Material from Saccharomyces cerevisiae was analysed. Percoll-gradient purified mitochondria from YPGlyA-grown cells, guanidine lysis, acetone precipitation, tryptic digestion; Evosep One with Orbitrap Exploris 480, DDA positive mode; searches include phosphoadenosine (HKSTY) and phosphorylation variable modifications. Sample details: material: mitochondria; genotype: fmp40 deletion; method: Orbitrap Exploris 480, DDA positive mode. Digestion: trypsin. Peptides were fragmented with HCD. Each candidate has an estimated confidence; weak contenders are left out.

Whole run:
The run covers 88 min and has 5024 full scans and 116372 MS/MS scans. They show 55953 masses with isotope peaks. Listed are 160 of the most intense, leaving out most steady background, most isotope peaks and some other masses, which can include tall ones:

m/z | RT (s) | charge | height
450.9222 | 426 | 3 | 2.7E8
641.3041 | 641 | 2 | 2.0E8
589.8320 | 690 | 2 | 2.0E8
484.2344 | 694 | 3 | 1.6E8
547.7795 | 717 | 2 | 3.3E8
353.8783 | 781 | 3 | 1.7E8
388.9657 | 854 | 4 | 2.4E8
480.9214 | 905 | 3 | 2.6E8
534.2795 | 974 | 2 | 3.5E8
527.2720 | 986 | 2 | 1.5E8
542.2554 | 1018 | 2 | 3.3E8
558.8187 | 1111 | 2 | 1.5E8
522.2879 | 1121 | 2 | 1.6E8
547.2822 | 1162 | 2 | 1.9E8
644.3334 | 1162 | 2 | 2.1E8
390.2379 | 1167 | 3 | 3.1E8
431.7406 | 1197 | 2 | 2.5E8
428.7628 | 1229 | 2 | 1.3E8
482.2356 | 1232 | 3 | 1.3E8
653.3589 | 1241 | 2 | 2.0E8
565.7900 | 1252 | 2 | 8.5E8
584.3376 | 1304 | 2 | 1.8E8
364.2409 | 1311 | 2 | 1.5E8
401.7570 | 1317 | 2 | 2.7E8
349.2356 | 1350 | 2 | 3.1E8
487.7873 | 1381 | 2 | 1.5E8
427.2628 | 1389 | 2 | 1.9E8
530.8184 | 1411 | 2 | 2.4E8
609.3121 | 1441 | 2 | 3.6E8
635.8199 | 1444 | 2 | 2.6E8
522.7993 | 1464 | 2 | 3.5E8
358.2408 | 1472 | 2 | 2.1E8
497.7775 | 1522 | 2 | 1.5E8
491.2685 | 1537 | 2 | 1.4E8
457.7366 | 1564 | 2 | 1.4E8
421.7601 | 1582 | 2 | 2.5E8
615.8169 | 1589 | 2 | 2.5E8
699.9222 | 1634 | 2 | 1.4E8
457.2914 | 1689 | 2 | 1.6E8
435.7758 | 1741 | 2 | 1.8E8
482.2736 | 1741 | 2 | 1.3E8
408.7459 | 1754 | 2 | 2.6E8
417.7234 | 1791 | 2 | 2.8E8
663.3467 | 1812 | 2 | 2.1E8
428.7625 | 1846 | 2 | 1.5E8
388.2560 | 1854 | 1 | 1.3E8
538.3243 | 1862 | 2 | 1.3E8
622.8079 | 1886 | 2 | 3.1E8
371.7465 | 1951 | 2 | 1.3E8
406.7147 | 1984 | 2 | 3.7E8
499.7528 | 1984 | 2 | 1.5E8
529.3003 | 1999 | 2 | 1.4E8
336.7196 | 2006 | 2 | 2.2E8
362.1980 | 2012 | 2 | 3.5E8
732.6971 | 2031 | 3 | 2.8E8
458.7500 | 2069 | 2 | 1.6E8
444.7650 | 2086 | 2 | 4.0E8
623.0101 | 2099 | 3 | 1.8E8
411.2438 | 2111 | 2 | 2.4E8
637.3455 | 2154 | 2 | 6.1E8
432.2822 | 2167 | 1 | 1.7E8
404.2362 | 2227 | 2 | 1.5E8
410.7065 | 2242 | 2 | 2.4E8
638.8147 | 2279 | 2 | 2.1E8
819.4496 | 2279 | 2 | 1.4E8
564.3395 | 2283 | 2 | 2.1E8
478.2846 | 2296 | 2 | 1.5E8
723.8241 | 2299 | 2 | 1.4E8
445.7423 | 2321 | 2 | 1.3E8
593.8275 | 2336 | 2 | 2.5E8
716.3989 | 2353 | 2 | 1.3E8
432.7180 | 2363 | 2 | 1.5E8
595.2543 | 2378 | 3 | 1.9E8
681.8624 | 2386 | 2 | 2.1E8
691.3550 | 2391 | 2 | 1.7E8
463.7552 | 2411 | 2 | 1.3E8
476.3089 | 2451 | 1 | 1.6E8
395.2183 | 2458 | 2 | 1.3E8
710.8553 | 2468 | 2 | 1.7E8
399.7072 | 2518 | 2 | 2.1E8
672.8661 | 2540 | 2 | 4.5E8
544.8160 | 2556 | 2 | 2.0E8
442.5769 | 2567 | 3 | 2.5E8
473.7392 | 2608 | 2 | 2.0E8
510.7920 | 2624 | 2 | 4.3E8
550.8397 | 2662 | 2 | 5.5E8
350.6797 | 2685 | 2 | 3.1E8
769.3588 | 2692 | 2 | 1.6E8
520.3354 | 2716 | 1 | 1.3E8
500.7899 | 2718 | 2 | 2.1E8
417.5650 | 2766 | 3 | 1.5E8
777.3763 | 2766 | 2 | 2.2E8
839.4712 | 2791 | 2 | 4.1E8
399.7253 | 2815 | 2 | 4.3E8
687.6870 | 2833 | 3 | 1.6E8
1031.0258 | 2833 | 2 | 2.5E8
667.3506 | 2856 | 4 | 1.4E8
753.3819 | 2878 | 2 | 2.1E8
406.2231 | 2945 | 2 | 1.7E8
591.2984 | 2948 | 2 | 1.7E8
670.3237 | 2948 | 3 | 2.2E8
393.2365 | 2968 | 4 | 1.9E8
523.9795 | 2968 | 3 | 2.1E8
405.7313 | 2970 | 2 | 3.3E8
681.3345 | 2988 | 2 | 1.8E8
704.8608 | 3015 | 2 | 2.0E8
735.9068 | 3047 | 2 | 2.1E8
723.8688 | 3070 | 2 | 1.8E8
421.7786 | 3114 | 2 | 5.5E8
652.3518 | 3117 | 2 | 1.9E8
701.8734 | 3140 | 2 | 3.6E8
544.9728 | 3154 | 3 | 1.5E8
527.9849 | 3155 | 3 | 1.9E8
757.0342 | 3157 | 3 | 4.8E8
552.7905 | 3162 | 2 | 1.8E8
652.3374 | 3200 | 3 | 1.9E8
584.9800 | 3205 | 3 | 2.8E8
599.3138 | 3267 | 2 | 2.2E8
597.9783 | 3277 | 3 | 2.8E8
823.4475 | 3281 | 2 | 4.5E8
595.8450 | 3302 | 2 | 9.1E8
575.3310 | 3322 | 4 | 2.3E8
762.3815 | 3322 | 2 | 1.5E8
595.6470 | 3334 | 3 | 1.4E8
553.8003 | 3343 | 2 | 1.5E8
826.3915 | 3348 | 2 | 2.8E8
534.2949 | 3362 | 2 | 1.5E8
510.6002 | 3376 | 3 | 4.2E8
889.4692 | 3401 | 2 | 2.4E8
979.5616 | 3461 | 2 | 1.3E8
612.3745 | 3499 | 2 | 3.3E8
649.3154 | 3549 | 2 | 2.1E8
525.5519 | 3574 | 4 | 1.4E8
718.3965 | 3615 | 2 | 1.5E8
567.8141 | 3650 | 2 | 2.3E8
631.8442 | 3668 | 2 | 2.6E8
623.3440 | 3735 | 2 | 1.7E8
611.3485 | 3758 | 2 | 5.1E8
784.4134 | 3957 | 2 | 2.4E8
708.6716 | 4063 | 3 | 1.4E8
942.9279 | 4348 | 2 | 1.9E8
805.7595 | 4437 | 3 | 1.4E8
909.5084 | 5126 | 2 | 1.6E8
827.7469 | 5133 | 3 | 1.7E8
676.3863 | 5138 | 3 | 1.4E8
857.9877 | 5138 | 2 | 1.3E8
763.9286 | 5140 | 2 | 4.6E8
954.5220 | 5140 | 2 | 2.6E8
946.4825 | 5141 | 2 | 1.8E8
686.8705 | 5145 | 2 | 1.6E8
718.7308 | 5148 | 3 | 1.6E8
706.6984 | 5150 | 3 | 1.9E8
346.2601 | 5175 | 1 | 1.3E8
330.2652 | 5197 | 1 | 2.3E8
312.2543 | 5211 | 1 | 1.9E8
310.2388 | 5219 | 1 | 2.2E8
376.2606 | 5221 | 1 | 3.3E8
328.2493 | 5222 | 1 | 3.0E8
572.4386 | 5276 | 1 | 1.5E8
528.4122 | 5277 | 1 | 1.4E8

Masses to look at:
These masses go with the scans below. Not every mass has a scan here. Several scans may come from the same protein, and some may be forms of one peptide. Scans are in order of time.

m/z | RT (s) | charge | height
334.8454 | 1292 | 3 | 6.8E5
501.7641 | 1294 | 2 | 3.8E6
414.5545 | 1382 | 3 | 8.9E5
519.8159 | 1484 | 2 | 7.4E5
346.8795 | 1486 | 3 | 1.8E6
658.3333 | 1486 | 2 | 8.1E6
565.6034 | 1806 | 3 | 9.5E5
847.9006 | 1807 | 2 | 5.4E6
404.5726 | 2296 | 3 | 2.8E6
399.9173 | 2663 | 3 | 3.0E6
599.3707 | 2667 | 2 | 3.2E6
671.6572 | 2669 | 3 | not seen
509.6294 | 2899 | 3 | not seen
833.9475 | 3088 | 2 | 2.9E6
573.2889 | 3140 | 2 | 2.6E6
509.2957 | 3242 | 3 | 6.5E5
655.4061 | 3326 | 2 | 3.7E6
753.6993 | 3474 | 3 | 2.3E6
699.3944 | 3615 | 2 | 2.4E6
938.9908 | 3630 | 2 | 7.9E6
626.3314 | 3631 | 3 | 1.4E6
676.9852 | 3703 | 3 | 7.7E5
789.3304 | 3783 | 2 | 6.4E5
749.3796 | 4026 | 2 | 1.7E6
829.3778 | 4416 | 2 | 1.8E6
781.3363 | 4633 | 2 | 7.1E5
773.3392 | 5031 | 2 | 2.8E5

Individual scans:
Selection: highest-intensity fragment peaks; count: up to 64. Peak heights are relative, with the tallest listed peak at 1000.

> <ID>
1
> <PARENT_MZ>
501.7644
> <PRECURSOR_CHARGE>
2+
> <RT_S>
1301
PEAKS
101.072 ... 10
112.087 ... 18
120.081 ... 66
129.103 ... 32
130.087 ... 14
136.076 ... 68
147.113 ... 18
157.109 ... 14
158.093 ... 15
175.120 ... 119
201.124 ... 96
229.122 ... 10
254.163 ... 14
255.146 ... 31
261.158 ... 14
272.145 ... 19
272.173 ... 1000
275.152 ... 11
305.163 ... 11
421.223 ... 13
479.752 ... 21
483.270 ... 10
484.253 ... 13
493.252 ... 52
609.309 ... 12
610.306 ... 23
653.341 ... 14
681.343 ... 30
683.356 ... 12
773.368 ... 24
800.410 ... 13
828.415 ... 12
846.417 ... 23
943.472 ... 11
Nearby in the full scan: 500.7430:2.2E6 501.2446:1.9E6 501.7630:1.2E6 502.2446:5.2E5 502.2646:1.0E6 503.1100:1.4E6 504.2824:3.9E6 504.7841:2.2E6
Shortlist:
1) RYTPYFR (prob. 99%)
Source protein: RNA-binding protein RMD9, mitochondrial (RMD9, P53140)
Peak annotations:
175.120	y1
136.076	imm(Y)
120.081	imm(F)
493.252	parent-17^2
681.343	b5
846.417	y6
112.087	imm(R-17)
158.093	y1-17
157.109	y1-18
800.410	a6
421.223	b3
683.356	y5
828.415	b6
305.163	y2-17

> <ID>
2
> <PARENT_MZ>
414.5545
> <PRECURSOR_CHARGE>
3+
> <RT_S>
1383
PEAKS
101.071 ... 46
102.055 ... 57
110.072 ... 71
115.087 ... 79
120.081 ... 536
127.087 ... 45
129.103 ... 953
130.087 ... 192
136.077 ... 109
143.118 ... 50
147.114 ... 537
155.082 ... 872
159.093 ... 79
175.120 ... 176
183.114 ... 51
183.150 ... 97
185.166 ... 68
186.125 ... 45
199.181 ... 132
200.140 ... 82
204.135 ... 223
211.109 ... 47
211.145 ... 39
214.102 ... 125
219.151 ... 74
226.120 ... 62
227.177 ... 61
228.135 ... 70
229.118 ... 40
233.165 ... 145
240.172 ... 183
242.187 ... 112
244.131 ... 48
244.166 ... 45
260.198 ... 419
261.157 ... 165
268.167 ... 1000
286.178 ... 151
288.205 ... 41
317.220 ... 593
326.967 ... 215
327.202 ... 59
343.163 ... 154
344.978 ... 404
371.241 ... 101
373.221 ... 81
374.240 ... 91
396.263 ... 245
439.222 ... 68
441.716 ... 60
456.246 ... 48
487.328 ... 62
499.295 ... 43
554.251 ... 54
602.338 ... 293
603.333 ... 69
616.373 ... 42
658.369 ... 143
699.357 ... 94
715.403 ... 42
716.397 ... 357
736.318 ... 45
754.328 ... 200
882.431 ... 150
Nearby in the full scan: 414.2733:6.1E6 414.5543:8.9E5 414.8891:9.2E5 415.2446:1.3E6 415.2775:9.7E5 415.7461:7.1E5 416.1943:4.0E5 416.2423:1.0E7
Shortlist:
1) VFIKAEDYEK (prob. 99%)
Source protein: RNA-binding protein RMD9, mitochondrial (RMD9, P53140)
Peak annotations:
129.103	y1-18
147.114	y1
120.081	imm(F)
754.328	y6
130.087	y1-17
882.431	y7
136.077	imm(Y)
219.151	a2
439.222	y3
441.716	y7^2
102.055	imm(E)
554.251	y4
211.109	y3-18^2
736.318	y6-18

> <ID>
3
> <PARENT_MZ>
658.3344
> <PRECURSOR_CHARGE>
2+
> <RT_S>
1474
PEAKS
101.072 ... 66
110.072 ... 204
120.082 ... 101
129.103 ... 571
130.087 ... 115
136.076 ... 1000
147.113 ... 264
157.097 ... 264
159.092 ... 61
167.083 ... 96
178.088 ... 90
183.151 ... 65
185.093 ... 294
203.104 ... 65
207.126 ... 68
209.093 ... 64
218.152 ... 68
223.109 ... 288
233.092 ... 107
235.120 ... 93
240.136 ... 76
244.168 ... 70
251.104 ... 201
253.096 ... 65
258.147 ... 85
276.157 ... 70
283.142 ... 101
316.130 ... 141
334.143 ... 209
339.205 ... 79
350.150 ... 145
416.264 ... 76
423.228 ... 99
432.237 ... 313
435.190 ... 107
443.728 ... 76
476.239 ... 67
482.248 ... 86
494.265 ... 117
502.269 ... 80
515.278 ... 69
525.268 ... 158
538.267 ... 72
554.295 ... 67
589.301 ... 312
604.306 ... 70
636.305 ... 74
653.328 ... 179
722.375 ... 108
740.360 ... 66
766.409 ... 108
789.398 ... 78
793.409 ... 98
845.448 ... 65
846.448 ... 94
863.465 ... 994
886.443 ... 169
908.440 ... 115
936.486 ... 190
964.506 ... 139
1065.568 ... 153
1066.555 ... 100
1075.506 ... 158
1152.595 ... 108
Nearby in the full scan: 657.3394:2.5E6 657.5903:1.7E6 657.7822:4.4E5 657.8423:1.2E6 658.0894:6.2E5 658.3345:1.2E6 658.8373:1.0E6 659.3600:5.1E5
Shortlist:
1) YSTTPLQNTYK (prob. 99%)
Source protein: RNA-binding protein RMD9, mitochondrial (RMD9, P53140)
Peak annotations:
136.076	imm(Y)
863.465	y7
129.103	y1-18
432.237	y7^2
185.093	internal TT-18
223.109	a2
147.113	y1
334.143	b3-18
251.104	b2
653.328	y5
525.268	y4
1065.568	y9
964.506	y8
130.087	y1-17
766.409	y6
1152.595	y10
233.092	b2-18
435.190	b4-18
423.228	y7-18^2
339.205	internal PLQ
636.305	y5-17
554.295	internal PLQNT
101.072	imm(Q)
203.104	internal TT
845.448	y7-18
Another precursor seems to contribute: GDSM(ox)DAEVAFEK (2+, m/z 657.78): y2 276.157, y4 494.265, y6 722.375, y7 793.409, y8 908.440

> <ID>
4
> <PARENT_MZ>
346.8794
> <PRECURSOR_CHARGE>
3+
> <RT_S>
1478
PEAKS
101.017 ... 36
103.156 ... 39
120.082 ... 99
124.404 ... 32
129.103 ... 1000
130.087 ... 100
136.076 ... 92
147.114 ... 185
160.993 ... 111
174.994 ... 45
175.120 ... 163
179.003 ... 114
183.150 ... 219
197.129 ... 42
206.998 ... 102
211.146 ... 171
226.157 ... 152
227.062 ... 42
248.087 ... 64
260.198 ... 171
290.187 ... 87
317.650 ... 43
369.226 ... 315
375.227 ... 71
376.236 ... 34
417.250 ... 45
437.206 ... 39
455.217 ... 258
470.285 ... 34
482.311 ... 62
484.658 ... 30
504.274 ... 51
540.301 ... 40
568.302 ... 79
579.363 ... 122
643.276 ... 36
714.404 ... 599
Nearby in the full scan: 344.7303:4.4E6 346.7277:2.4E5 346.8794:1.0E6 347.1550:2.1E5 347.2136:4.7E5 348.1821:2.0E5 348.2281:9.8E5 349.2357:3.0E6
Shortlist:
1) VPKPLEDLK (prob. 99%)
Source protein: RNA-binding protein RMD9, mitochondrial (RMD9, P53140) (or a close relative)
Peak annotations:
129.103	y1-18
714.404	y6
455.217	internal PLED
147.114	y1
260.198	y2
130.087	y1-17
568.302	internal PLEDL
375.227	y3
504.274	y4
197.129	b2
470.285	y8^2

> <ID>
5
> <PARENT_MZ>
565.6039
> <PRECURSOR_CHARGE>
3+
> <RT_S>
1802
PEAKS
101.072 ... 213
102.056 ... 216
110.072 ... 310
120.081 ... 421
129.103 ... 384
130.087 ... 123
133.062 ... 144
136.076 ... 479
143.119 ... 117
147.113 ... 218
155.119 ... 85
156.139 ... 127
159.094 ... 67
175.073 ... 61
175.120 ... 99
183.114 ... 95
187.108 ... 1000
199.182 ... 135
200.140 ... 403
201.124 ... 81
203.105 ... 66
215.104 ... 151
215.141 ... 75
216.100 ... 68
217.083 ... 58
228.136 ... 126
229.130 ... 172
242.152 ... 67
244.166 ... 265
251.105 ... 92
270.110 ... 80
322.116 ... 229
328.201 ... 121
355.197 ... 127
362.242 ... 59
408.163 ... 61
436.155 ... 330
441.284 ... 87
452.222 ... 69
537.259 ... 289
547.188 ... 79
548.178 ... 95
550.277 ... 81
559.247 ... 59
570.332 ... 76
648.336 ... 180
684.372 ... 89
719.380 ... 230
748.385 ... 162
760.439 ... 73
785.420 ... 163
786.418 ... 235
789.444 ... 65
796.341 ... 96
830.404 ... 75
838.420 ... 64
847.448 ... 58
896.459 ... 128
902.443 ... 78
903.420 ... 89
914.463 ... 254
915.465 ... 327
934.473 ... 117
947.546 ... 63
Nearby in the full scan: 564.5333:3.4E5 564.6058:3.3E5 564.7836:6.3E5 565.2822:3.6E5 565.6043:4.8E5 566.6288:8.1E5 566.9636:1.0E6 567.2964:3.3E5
Shortlist:
1) NLSDETTSQAFQEPK (prob. 99%)
Source protein: RNA-binding protein RMD9, mitochondrial (RMD9, P53140)
Peak annotations:
187.108	y3^2
120.081	imm(F)
200.140	a2
129.103	y1-18
244.166	y2
719.380	y6
147.113	y1
102.056	imm(E)
101.072	imm(Q)
648.336	y5
355.197	y3-18
228.136	b2
130.087	y1-17
934.473	y8
830.404	y7-17

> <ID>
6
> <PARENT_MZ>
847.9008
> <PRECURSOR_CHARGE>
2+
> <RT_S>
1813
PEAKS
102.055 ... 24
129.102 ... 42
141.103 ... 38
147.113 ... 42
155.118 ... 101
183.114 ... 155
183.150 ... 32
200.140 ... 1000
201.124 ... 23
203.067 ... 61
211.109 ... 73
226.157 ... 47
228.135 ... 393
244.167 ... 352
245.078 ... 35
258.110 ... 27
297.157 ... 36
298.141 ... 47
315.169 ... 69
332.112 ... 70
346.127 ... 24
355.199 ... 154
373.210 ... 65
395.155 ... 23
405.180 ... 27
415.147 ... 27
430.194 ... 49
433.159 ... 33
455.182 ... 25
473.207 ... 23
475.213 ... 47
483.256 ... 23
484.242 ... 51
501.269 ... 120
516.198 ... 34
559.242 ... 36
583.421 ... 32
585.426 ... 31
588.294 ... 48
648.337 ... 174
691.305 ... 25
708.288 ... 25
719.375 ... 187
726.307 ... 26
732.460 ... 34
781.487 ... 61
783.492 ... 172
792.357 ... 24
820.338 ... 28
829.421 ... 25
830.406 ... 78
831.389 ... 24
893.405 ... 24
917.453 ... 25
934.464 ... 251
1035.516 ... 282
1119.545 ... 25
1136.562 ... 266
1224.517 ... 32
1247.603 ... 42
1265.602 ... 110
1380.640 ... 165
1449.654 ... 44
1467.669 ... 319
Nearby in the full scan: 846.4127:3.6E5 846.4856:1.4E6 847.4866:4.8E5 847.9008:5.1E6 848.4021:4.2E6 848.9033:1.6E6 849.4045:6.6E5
Same neutral mass as scan 5, at another charge and at about the same time. Recurring here: scan 5's b2, y1, y2, y5, y6 and y8.
Shortlist:
1) NLSDETTSQAFQEPK (prob. 99%)
Source protein: RNA-binding protein RMD9, mitochondrial (RMD9, P53140)
Peak annotations:
200.140	a2
228.135	b2
244.167	y2
1467.669	y13
1035.516	y9
1136.562	y10
934.464	y8
719.375	y6
648.337	y5
1380.640	y12
183.114	internal LS-18
355.199	y3-18
501.269	y4
1265.602	y11
830.406	y7-17
211.109	b2-17
332.112	internal SDE
315.169	b3
373.210	y3
203.067	internal SD
484.242	y4-17
430.194	b4
226.157	y2-18
298.141	b3-17
1449.654	y13-18
129.102	y1-18
1247.603	y11-18
147.113	y1
559.242	b5
297.157	b3-18
245.078	internal DE
433.159	internal SDET
405.180	internal FQE
258.110	internal QE
829.421	y7-18
1119.545	y10-17
346.127	internal DET
102.055	imm(E)
201.124	internal LS
483.256	y4-18

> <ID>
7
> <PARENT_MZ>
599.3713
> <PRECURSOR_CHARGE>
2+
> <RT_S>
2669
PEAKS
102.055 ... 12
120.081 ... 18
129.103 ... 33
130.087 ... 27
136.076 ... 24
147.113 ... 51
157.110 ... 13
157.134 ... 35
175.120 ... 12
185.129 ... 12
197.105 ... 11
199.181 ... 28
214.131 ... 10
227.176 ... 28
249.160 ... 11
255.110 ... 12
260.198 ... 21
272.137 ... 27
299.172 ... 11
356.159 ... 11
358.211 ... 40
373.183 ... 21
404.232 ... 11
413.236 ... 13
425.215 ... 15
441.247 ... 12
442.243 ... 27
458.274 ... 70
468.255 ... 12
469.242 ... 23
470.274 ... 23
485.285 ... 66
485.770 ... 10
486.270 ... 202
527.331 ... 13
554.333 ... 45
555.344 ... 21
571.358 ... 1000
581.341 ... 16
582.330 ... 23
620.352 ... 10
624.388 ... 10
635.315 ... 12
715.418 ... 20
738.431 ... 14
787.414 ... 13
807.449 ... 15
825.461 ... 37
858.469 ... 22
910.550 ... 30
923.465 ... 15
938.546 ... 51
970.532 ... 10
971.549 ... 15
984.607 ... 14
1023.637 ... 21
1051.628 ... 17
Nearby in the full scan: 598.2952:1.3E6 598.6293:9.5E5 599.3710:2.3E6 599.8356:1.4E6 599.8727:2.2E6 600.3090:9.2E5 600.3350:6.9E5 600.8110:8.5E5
Shortlist:
1) GRPSLINSLIK (prob. 90%)
Source protein: Probable kynurenine--oxoglutarate transaminase BNA3 (BNA3, P47039)
Peak annotations:
147.113	y1
938.546	b9
825.461	b8
129.103	y1-18
910.550	a9
130.087	y1-17
1023.637	a10
260.198	y2
1051.628	b10
807.449	b8-18
738.431	b7
984.607	y9
413.236	b8^2
197.105	b2-17
404.232	b8-18^2
214.131	b2
624.388	b6

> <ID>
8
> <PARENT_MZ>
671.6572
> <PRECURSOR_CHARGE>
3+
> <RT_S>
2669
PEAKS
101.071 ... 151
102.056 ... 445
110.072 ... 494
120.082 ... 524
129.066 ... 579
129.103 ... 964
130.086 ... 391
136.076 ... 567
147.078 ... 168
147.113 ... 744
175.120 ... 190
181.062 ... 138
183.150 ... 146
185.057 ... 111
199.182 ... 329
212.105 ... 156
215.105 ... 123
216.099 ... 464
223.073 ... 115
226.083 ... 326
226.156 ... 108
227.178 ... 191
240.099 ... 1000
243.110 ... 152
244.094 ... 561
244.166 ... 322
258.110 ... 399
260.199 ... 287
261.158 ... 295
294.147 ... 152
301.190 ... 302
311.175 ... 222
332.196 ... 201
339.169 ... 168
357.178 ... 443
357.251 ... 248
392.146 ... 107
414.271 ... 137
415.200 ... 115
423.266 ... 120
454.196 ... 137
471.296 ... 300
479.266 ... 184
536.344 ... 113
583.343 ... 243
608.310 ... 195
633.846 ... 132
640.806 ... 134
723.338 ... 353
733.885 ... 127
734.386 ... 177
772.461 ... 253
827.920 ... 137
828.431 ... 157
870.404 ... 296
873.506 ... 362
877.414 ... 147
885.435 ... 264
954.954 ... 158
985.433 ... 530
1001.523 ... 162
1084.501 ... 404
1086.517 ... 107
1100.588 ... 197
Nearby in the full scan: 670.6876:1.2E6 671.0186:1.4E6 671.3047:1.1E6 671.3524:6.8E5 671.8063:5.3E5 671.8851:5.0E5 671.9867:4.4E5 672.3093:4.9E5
Shortlist:
1) NEDSTSNSEDRIELYLK (prob. 90%)
Source protein: RNA-binding protein RMD9, mitochondrial (RMD9, P53140)
Peak annotations:
129.103	y1-18
147.113	y1
136.076	imm(Y)
244.094	b2
216.099	a2
102.056	imm(E)
130.086	y1-17
226.083	b2-18
260.199	y2
885.435	y15^2
734.386	y12^2 M+1
827.920	y14^2
733.885	y12^2
423.266	y3
536.344	y4
Another precursor seems to contribute: EQVDFDEFANK (2+, m/z 671.30): b2 258.110, y2 261.158, y3 332.196, b3 357.178, y4 479.266, y5 608.310, y6 723.338, y7 870.404, y8 985.433, y9 1084.501

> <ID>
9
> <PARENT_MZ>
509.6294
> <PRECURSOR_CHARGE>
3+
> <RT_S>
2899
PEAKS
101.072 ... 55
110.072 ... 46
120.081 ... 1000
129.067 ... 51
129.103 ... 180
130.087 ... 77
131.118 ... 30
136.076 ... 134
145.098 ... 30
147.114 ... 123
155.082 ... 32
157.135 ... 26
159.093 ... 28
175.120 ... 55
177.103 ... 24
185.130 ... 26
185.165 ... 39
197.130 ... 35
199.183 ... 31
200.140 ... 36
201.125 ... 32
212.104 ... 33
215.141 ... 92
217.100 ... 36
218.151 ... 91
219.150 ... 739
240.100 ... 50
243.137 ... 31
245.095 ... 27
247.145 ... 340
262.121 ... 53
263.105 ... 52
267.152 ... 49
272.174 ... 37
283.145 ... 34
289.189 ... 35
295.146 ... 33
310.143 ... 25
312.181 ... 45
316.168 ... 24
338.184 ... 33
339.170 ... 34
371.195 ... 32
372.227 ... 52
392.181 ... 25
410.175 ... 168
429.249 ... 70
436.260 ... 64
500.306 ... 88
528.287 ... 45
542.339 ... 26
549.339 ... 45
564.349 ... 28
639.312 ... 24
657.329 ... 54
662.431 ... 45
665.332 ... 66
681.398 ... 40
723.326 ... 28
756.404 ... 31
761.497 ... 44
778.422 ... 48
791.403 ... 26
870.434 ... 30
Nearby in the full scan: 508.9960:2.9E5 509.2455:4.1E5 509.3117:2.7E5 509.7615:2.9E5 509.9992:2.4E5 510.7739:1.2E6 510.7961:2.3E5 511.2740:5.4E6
Shortlist: none found

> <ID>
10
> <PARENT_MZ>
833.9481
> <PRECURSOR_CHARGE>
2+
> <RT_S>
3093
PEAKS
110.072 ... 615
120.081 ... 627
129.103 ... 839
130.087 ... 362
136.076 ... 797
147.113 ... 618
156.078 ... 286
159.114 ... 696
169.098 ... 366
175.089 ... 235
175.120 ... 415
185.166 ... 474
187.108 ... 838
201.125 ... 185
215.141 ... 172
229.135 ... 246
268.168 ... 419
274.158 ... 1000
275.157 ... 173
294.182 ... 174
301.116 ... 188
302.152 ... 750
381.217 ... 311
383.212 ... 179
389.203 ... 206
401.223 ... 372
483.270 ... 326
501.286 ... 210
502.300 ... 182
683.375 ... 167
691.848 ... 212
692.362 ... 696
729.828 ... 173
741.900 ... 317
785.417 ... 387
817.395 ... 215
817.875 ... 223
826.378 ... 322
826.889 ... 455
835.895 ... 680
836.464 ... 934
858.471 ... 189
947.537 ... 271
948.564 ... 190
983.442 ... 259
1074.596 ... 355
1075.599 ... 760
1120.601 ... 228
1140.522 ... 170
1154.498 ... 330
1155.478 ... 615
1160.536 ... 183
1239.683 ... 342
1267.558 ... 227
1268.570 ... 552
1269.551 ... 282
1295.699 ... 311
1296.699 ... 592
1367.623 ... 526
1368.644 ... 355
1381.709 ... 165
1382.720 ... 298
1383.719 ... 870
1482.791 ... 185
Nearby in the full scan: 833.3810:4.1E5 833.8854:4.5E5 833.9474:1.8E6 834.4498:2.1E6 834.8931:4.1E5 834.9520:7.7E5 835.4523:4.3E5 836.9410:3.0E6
Shortlist:
1) VSVSGYGATHLLTSFK (prob. 90%)
Source protein: RNA-binding protein RMD9, mitochondrial (RMD9, P53140)
Peak annotations:
129.103	y1-18
187.108	b2
136.076	imm(Y)
159.114	a2
120.081	imm(F)
147.113	y1
110.072	imm(H)
268.168	b3-18
169.098	b2-18
130.087	y1-17
1074.596	y10
381.217	y3
294.182	y2
1381.709	y13

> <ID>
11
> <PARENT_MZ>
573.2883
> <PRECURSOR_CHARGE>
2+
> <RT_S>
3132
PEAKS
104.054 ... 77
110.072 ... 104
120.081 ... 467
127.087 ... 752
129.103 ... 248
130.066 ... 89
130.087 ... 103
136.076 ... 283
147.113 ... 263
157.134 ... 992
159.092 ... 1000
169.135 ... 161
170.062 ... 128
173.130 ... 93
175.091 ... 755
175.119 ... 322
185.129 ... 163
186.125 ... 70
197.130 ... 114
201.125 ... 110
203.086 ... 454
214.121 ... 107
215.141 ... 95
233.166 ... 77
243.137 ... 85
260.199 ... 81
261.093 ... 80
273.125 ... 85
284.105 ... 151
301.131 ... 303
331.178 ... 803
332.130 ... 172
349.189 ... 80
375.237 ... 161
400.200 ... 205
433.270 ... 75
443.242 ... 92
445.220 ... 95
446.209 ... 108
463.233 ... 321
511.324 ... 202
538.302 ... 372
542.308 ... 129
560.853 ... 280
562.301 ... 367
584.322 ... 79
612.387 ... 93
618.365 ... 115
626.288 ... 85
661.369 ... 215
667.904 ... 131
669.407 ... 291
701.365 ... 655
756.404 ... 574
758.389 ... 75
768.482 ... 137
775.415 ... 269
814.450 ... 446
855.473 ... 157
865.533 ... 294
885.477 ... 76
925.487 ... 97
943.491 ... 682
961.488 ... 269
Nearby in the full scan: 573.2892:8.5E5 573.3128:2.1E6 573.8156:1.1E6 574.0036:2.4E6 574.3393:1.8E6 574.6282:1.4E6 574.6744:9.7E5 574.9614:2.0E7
Shortlist:
1) AMELYYSLR (prob. 99%)
Source protein: RNA-binding protein RMD9, mitochondrial (RMD9, P53140)
Peak annotations:
175.091	a2
943.491	y7
701.365	y5
203.086	b2
814.450	y6
538.302	y4
175.119	y1
136.076	imm(Y)
332.130	b3
375.237	y3
925.487	y7-18
445.220	b4
104.054	imm(M)

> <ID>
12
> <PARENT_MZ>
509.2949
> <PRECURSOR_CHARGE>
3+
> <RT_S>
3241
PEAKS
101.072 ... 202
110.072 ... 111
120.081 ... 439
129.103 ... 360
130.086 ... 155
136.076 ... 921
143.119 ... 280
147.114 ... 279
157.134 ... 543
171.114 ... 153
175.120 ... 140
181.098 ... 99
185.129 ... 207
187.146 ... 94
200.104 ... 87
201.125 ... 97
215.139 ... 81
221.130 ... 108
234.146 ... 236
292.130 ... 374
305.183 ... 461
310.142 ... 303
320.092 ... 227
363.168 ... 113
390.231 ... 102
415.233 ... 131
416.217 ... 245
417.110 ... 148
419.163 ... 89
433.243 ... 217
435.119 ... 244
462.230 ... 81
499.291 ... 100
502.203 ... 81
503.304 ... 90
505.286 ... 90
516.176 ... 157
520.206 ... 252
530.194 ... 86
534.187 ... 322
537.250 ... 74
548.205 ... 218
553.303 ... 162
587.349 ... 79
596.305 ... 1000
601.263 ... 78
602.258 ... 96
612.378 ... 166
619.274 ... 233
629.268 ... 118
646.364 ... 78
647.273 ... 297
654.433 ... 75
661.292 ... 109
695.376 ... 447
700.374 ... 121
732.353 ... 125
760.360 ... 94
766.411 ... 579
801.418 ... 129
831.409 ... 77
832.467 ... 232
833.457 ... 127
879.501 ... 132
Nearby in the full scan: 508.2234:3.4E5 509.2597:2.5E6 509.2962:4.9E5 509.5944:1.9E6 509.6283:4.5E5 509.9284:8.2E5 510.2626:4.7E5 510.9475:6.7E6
Shortlist:
1) KLQEIITFYSGVK (prob. 99%)
Source protein: RNA-binding protein RMD9, mitochondrial (RMD9, P53140)
Peak annotations:
136.076	imm(Y)
120.081	imm(F)
129.103	y1-18
147.114	y1
101.072	imm(Q)
612.378	b5
553.303	y5
130.086	y1-17
801.418	y7
700.374	y6
390.231	y4
499.291	b4
505.286	y9-18^2

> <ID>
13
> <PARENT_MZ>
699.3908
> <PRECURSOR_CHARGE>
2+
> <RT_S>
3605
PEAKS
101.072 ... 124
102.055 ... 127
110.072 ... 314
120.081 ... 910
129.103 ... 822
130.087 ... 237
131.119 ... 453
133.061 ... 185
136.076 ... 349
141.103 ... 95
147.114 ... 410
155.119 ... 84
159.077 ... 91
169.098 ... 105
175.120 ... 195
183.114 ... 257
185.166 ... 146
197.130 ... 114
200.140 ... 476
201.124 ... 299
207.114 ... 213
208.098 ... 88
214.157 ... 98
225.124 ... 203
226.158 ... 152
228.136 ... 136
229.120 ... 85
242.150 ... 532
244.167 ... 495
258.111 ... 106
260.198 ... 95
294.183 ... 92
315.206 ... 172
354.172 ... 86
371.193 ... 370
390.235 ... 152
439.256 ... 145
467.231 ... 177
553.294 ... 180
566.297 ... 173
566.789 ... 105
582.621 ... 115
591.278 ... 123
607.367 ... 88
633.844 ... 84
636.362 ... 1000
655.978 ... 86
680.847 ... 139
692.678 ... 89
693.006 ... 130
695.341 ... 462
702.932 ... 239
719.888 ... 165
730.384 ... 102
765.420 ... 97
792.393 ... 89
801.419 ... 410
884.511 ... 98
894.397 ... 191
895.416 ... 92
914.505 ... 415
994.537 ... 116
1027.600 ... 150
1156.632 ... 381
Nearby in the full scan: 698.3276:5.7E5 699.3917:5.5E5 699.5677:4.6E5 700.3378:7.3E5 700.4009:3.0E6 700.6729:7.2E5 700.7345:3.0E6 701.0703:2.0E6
Against scan 12, the neutral mass is about 128.10 Da lighter. Shared peaks include that scan's y1, y4, y5 and y7. Moved by the same mass: scan 12's b4 to 371.193 (b3 here).
Shortlist:
1) LQEIITFYSGVK (prob. 99%)
Source protein: RNA-binding protein RMD9, mitochondrial (RMD9, P53140)
Peak annotations:
120.081	imm(F)
129.103	y1-18
242.150	b2
914.505	y8
147.114	y1
801.419	y7
1156.632	y10
371.193	b3
136.076	imm(Y)
130.087	y1-17
225.124	b2-17
553.294	y5
390.235	y4
1027.600	y9
102.055	imm(E)
101.072	imm(Q)
214.157	a2
354.172	b3-17
633.844	y11-18^2

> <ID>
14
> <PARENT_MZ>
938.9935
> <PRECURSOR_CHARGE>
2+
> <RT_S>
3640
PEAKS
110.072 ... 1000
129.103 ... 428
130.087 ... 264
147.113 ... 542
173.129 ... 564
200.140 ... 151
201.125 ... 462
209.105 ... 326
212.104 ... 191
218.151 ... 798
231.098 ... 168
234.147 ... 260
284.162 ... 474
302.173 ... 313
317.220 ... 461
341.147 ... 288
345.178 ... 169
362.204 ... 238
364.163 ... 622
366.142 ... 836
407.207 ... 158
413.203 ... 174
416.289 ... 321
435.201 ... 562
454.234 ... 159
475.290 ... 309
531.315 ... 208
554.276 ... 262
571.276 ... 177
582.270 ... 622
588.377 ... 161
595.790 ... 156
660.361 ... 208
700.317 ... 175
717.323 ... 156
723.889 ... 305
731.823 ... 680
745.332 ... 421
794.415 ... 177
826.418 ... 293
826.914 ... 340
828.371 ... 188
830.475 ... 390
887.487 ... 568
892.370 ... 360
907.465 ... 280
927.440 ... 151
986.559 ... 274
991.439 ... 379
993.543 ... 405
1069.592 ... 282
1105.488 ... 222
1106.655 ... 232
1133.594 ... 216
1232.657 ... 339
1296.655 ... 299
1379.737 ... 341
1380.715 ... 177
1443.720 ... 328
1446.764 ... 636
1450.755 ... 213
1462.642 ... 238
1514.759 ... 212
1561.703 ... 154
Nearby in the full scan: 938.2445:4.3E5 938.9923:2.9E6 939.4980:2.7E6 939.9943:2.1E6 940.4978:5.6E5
Shortlist:
1) SLTEPNELYNQIIQSK (prob. 99%)
Source protein: RNA-binding protein RMD9, mitochondrial (RMD9, P53140)
Peak annotations:
1446.764	y12
173.129	a2
147.113	y1
284.162	b3-18
201.125	b2
129.103	y1-18
993.543	y8
830.475	y7
302.173	b3
475.290	y4
723.889	y12^2
341.147	internal EPN
130.087	y1-17
234.147	y2
362.204	y3
413.203	b4-18
345.178	y3-17
588.377	y5
454.234	internal PNEL

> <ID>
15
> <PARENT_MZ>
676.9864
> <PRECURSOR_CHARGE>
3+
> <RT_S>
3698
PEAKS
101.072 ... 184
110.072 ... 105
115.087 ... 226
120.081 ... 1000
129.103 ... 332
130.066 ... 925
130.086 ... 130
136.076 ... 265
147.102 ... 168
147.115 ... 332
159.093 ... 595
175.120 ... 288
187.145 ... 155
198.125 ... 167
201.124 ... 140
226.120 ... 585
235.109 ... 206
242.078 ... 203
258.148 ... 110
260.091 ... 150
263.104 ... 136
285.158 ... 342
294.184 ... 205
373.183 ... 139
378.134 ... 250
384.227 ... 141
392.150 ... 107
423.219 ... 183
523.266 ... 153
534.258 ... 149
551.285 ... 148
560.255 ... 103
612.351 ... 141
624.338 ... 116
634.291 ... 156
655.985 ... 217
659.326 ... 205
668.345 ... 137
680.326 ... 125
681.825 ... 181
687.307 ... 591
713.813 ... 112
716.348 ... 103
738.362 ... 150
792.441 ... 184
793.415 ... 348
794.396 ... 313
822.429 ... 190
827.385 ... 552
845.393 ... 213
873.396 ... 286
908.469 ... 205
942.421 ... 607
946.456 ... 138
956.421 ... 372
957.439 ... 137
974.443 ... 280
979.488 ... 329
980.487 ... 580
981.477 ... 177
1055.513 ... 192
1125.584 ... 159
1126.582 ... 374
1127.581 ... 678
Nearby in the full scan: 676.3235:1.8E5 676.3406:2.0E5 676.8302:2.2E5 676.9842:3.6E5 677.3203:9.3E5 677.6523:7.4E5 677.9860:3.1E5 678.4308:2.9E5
Shortlist:
1) NTRGEEWTIDFEQFEK (prob. 99%)
Source protein: Probable kynurenine--oxoglutarate transaminase BNA3 (BNA3, P47039)
Peak annotations:
120.081	imm(F)
130.066	y2-17^2
942.421	y7
159.093	imm(W)
687.307	b6
827.385	y6
956.421	b8-18
147.115	y1
129.103	y1-18
873.396	b7
974.443	b8
845.393	a7
1055.513	y8
101.072	imm(Q)
423.219	y3
534.258	y4-17
551.285	y4
130.086	y1-17
680.326	y5
258.148	y2-18
392.150	internal DFE

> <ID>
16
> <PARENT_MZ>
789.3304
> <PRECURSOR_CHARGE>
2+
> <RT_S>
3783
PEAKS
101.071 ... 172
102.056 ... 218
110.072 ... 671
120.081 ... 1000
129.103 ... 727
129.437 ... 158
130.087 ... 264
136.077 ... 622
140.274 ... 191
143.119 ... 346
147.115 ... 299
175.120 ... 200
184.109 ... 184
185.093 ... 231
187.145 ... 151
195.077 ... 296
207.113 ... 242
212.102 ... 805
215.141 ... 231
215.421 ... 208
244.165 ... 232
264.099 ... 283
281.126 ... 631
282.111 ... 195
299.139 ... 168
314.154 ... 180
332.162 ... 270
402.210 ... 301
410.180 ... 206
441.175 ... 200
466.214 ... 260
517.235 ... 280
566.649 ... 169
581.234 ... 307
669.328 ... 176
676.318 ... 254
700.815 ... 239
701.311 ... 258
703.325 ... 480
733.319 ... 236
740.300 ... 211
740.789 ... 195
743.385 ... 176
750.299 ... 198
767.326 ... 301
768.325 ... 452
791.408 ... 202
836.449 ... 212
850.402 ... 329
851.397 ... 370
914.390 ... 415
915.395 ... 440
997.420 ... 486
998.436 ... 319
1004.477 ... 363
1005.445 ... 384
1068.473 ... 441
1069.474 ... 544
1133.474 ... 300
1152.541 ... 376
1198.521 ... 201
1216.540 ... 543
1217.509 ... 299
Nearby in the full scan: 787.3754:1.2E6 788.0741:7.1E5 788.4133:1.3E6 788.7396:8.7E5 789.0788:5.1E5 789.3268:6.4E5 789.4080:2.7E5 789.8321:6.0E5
Shortlist:
1) NPSFAM(ox)FWDSM(ox)GR (prob. 99%)
Source protein: RNA-binding protein RMD9, mitochondrial (RMD9, P53140)
Peak annotations:
120.081	imm(F)
212.102	b2
281.126	b3-18
997.420	b8
703.325	y6-64
915.395	y7 M+1
914.390	y7
581.234	y5
402.210	y4-64
767.326	y6
195.077	b2-17
517.235	b5
332.162	internal PSF
466.214	y4
175.120	y1
750.299	y6-17
282.111	b3-17
184.109	a2
314.154	internal PSF-18
299.139	b3

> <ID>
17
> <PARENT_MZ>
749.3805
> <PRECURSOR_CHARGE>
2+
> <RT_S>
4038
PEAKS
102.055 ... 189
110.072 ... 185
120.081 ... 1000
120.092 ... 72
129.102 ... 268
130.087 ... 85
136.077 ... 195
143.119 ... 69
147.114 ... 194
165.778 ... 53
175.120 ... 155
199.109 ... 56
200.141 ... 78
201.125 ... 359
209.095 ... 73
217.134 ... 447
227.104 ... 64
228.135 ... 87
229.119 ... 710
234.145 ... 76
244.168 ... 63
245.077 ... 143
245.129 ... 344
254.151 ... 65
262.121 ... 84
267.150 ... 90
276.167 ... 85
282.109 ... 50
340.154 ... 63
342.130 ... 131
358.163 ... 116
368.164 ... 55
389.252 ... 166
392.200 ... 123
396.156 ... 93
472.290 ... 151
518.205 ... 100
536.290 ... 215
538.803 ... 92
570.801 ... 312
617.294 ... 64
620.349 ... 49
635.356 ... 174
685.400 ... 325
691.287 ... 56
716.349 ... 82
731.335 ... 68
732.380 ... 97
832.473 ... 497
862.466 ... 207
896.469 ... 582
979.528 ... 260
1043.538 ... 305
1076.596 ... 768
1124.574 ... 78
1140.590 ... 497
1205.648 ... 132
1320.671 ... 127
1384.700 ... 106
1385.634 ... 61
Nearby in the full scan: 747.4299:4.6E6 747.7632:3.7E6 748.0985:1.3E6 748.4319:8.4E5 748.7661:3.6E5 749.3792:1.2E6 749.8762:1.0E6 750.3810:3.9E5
Shortlist:
1) IDEPFFNVM(ox)LTR (prob. 99%)
Source protein: RNA-binding protein RMD9, mitochondrial (RMD9, P53140)
Peak annotations:
120.081	imm(F)
1076.596	y9-64
229.119	b2
896.469	y7
1140.590	y9
832.473	y7-64
217.134	internal PF-28
201.125	a2
245.129	internal PF
685.400	y6-64
570.801	y9^2
1043.538	y8
536.290	y4
102.055	imm(E)
635.356	y5
389.252	y3
175.120	y1
472.290	y4-64
245.077	internal DE
342.130	internal DEP
1320.671	y11-64
392.200	internal PFF
358.163	b3
732.380	y6-17
538.803	y9-64^2
276.167	y2
262.121	internal FN
209.095	internal EP-18
227.104	internal EP
340.154	b3-18
199.109	internal EP-28

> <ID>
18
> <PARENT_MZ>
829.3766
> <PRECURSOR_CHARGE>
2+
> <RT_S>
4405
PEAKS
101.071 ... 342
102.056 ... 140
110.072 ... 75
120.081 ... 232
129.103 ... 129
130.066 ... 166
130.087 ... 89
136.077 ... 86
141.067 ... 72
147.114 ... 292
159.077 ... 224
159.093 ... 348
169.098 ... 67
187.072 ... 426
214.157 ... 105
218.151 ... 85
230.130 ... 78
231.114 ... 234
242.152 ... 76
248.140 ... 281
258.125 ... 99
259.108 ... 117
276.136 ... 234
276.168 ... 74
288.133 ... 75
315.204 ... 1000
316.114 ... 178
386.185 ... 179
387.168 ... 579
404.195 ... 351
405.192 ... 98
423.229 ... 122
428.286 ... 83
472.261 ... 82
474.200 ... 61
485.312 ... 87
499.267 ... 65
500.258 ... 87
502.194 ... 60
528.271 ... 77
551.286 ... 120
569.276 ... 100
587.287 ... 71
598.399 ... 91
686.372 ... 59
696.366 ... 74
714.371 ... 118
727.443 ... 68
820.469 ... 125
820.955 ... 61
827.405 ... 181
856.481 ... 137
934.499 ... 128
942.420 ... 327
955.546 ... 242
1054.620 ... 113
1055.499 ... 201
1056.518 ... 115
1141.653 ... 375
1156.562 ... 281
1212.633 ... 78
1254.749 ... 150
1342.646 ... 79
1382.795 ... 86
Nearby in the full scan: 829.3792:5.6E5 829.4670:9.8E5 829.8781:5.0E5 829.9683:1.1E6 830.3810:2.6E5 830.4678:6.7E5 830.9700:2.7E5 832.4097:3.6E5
Against scan 15, the neutral mass is about 371.20 Da lighter. Shared peaks include scan 15's y1, y3, y4, y7 and y8. Moved by the same mass: that scan's b6 to 316.114 (b3 here), b7 to 502.194 (b4 here).
Shortlist:
1) GEEWTIDFEQFEK (prob. 99%)
Source protein: Probable kynurenine--oxoglutarate transaminase BNA3 (BNA3, P47039)
Peak annotations:
187.072	b2
159.093	imm(W)
101.071	imm(Q)
942.420	y7
147.114	y1
1156.562	y9
120.081	imm(F)
159.077	a2
1055.499	y8
827.405	y6
316.114	b3
102.056	imm(E)
129.103	y1-18
423.229	y3
551.286	y4
405.192	y6-18^2
130.087	y1-17
1342.646	y10
474.200	a4
502.194	b4
Another precursor seems to contribute: QFQISVVEELGIPAK (2+, m/z 829.47): y2 218.151, b2 276.136, y3 315.204, b3 404.195, y5 485.312, y6 598.399, y7 727.443, y8 856.481, y9 955.546, y10 1054.620, y11 1141.653, y13 1382.795

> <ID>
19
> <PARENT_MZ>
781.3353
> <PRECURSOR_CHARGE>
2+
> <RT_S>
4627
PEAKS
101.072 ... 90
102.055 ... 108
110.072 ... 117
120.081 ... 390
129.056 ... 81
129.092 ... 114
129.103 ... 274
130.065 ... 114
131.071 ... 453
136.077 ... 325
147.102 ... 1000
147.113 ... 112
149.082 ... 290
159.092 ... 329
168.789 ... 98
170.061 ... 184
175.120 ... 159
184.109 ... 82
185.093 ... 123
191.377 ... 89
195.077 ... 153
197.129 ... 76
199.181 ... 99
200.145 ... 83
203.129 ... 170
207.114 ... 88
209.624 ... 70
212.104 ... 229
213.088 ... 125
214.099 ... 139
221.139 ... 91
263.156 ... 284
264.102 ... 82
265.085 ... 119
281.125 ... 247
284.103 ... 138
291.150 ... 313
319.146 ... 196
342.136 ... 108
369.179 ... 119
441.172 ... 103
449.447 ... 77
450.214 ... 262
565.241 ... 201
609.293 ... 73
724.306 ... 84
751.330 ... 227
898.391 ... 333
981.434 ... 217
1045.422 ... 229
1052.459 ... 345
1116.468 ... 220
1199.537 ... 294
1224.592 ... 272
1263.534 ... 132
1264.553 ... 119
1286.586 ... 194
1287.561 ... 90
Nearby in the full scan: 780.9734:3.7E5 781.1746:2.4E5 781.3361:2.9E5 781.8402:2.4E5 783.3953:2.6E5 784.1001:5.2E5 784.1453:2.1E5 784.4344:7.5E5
Relative to scan 16, this peptide measures about 15.99 Da lighter. Recurring here: scan 16's b2 and y1. Moved by the same mass: scan 16's y4 to 450.214, y5 to 565.241, y7 to 898.391.
Shortlist:
1) NPSFAM(ox)FWDSMGR (prob. 99%)
Source protein: RNA-binding protein RMD9, mitochondrial (RMD9, P53140)
Peak annotations:
120.081	imm(F)
1052.459	y9-64
898.391	y7
159.092	imm(W)
1199.537	y10-64
450.214	y4
281.125	b3-18
212.104	b2
1045.422	y8
1116.468	y9
981.434	y8-64
565.241	y5
175.120	y1
195.077	b2-17
1263.534	y10
724.306	y12^2
184.109	a2

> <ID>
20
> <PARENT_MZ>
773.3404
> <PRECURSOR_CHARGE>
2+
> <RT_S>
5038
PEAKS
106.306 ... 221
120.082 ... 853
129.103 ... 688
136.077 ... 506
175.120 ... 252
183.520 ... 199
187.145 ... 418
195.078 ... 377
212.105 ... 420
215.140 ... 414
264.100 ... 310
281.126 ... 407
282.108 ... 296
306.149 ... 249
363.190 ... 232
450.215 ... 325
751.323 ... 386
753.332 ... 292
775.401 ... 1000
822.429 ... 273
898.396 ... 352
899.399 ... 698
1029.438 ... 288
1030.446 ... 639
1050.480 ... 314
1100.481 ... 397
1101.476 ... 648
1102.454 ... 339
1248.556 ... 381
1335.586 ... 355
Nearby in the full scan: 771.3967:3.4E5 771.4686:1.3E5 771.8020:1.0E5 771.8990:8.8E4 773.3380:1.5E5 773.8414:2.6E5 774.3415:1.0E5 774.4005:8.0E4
Against scan 19, the neutral mass is about 15.99 Da lighter. Recurring here: scan 19's b2, y1, y4 and y7. Moved by the same mass: that scan's y8 to 1029.438, y9 to 1100.481.
Shortlist:
1) NPSFAMFWDSMGR (prob. 99%)
Source protein: RNA-binding protein RMD9, mitochondrial (RMD9, P53140)
Peak annotations:
120.082	imm(F)
212.105	b2
281.126	b3-18
1100.481	y9
751.323	y6
195.078	b2-17
898.396	y7
450.215	y4
282.108	b3-17
1029.438	y8
175.120	y1
306.149	internal SFA

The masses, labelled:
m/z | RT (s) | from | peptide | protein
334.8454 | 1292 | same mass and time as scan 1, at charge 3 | RYTPYFR | RMD9
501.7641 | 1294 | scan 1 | RYTPYFR | RMD9
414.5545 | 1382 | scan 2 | VFIKAEDYEK | RMD9
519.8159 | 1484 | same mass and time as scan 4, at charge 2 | VPKPLEDLK | RMD9 (or a close relative)
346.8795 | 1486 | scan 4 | VPKPLEDLK | RMD9 (or a close relative)
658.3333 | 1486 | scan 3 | YSTTPLQNTYK | RMD9
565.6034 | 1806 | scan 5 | NLSDETTSQAFQEPK | RMD9
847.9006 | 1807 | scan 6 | NLSDETTSQAFQEPK | RMD9
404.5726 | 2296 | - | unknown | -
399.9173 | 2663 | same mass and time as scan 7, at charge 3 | GRPSLINSLIK | BNA3
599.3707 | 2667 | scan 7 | GRPSLINSLIK | BNA3
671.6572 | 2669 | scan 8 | NEDSTSNSEDRIELYLK | RMD9
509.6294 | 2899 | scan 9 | unknown | -
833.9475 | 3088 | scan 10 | VSVSGYGATHLLTSFK | RMD9
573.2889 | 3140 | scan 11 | AMELYYSLR | RMD9
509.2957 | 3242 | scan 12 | KLQEIITFYSGVK | RMD9
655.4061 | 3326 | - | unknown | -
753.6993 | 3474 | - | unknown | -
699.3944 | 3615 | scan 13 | LQEIITFYSGVK | RMD9
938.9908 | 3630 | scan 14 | SLTEPNELYNQIIQSK | RMD9
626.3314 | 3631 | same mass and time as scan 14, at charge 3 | SLTEPNELYNQIIQSK | RMD9
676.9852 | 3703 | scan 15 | NTRGEEWTIDFEQFEK | BNA3
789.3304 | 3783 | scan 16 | NPSFAM(ox)FWDSM(ox)GR | RMD9
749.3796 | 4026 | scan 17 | IDEPFFNVM(ox)LTR | RMD9
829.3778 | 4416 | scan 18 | GEEWTIDFEQFEK | BNA3
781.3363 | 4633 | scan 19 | NPSFAM(ox)FWDSMGR | RMD9
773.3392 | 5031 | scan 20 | NPSFAMFWDSMGR | RMD9

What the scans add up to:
- Scans 1, 2, 3, 4, 5, 6, 8, 10, 11, 12, 13, 14, 16, 17, 19 and 20: 13 peptides of RNA-binding protein RMD9, mitochondrial (RMD9, P53140). These scans cover residues 100-110, 120-141, 207-222, 239-253, 268-283, 297-306, 428-440, 442-453, 564-589 and 593-599 of its 646 residues. 1 of the peptides could also come from a close relative.
- Scans 7, 15 and 18: 3 peptides of Probable kynurenine--oxoglutarate transaminase BNA3 (BNA3, P47039). These scans cover residues 93-103 and 178-193 of its 444 residues.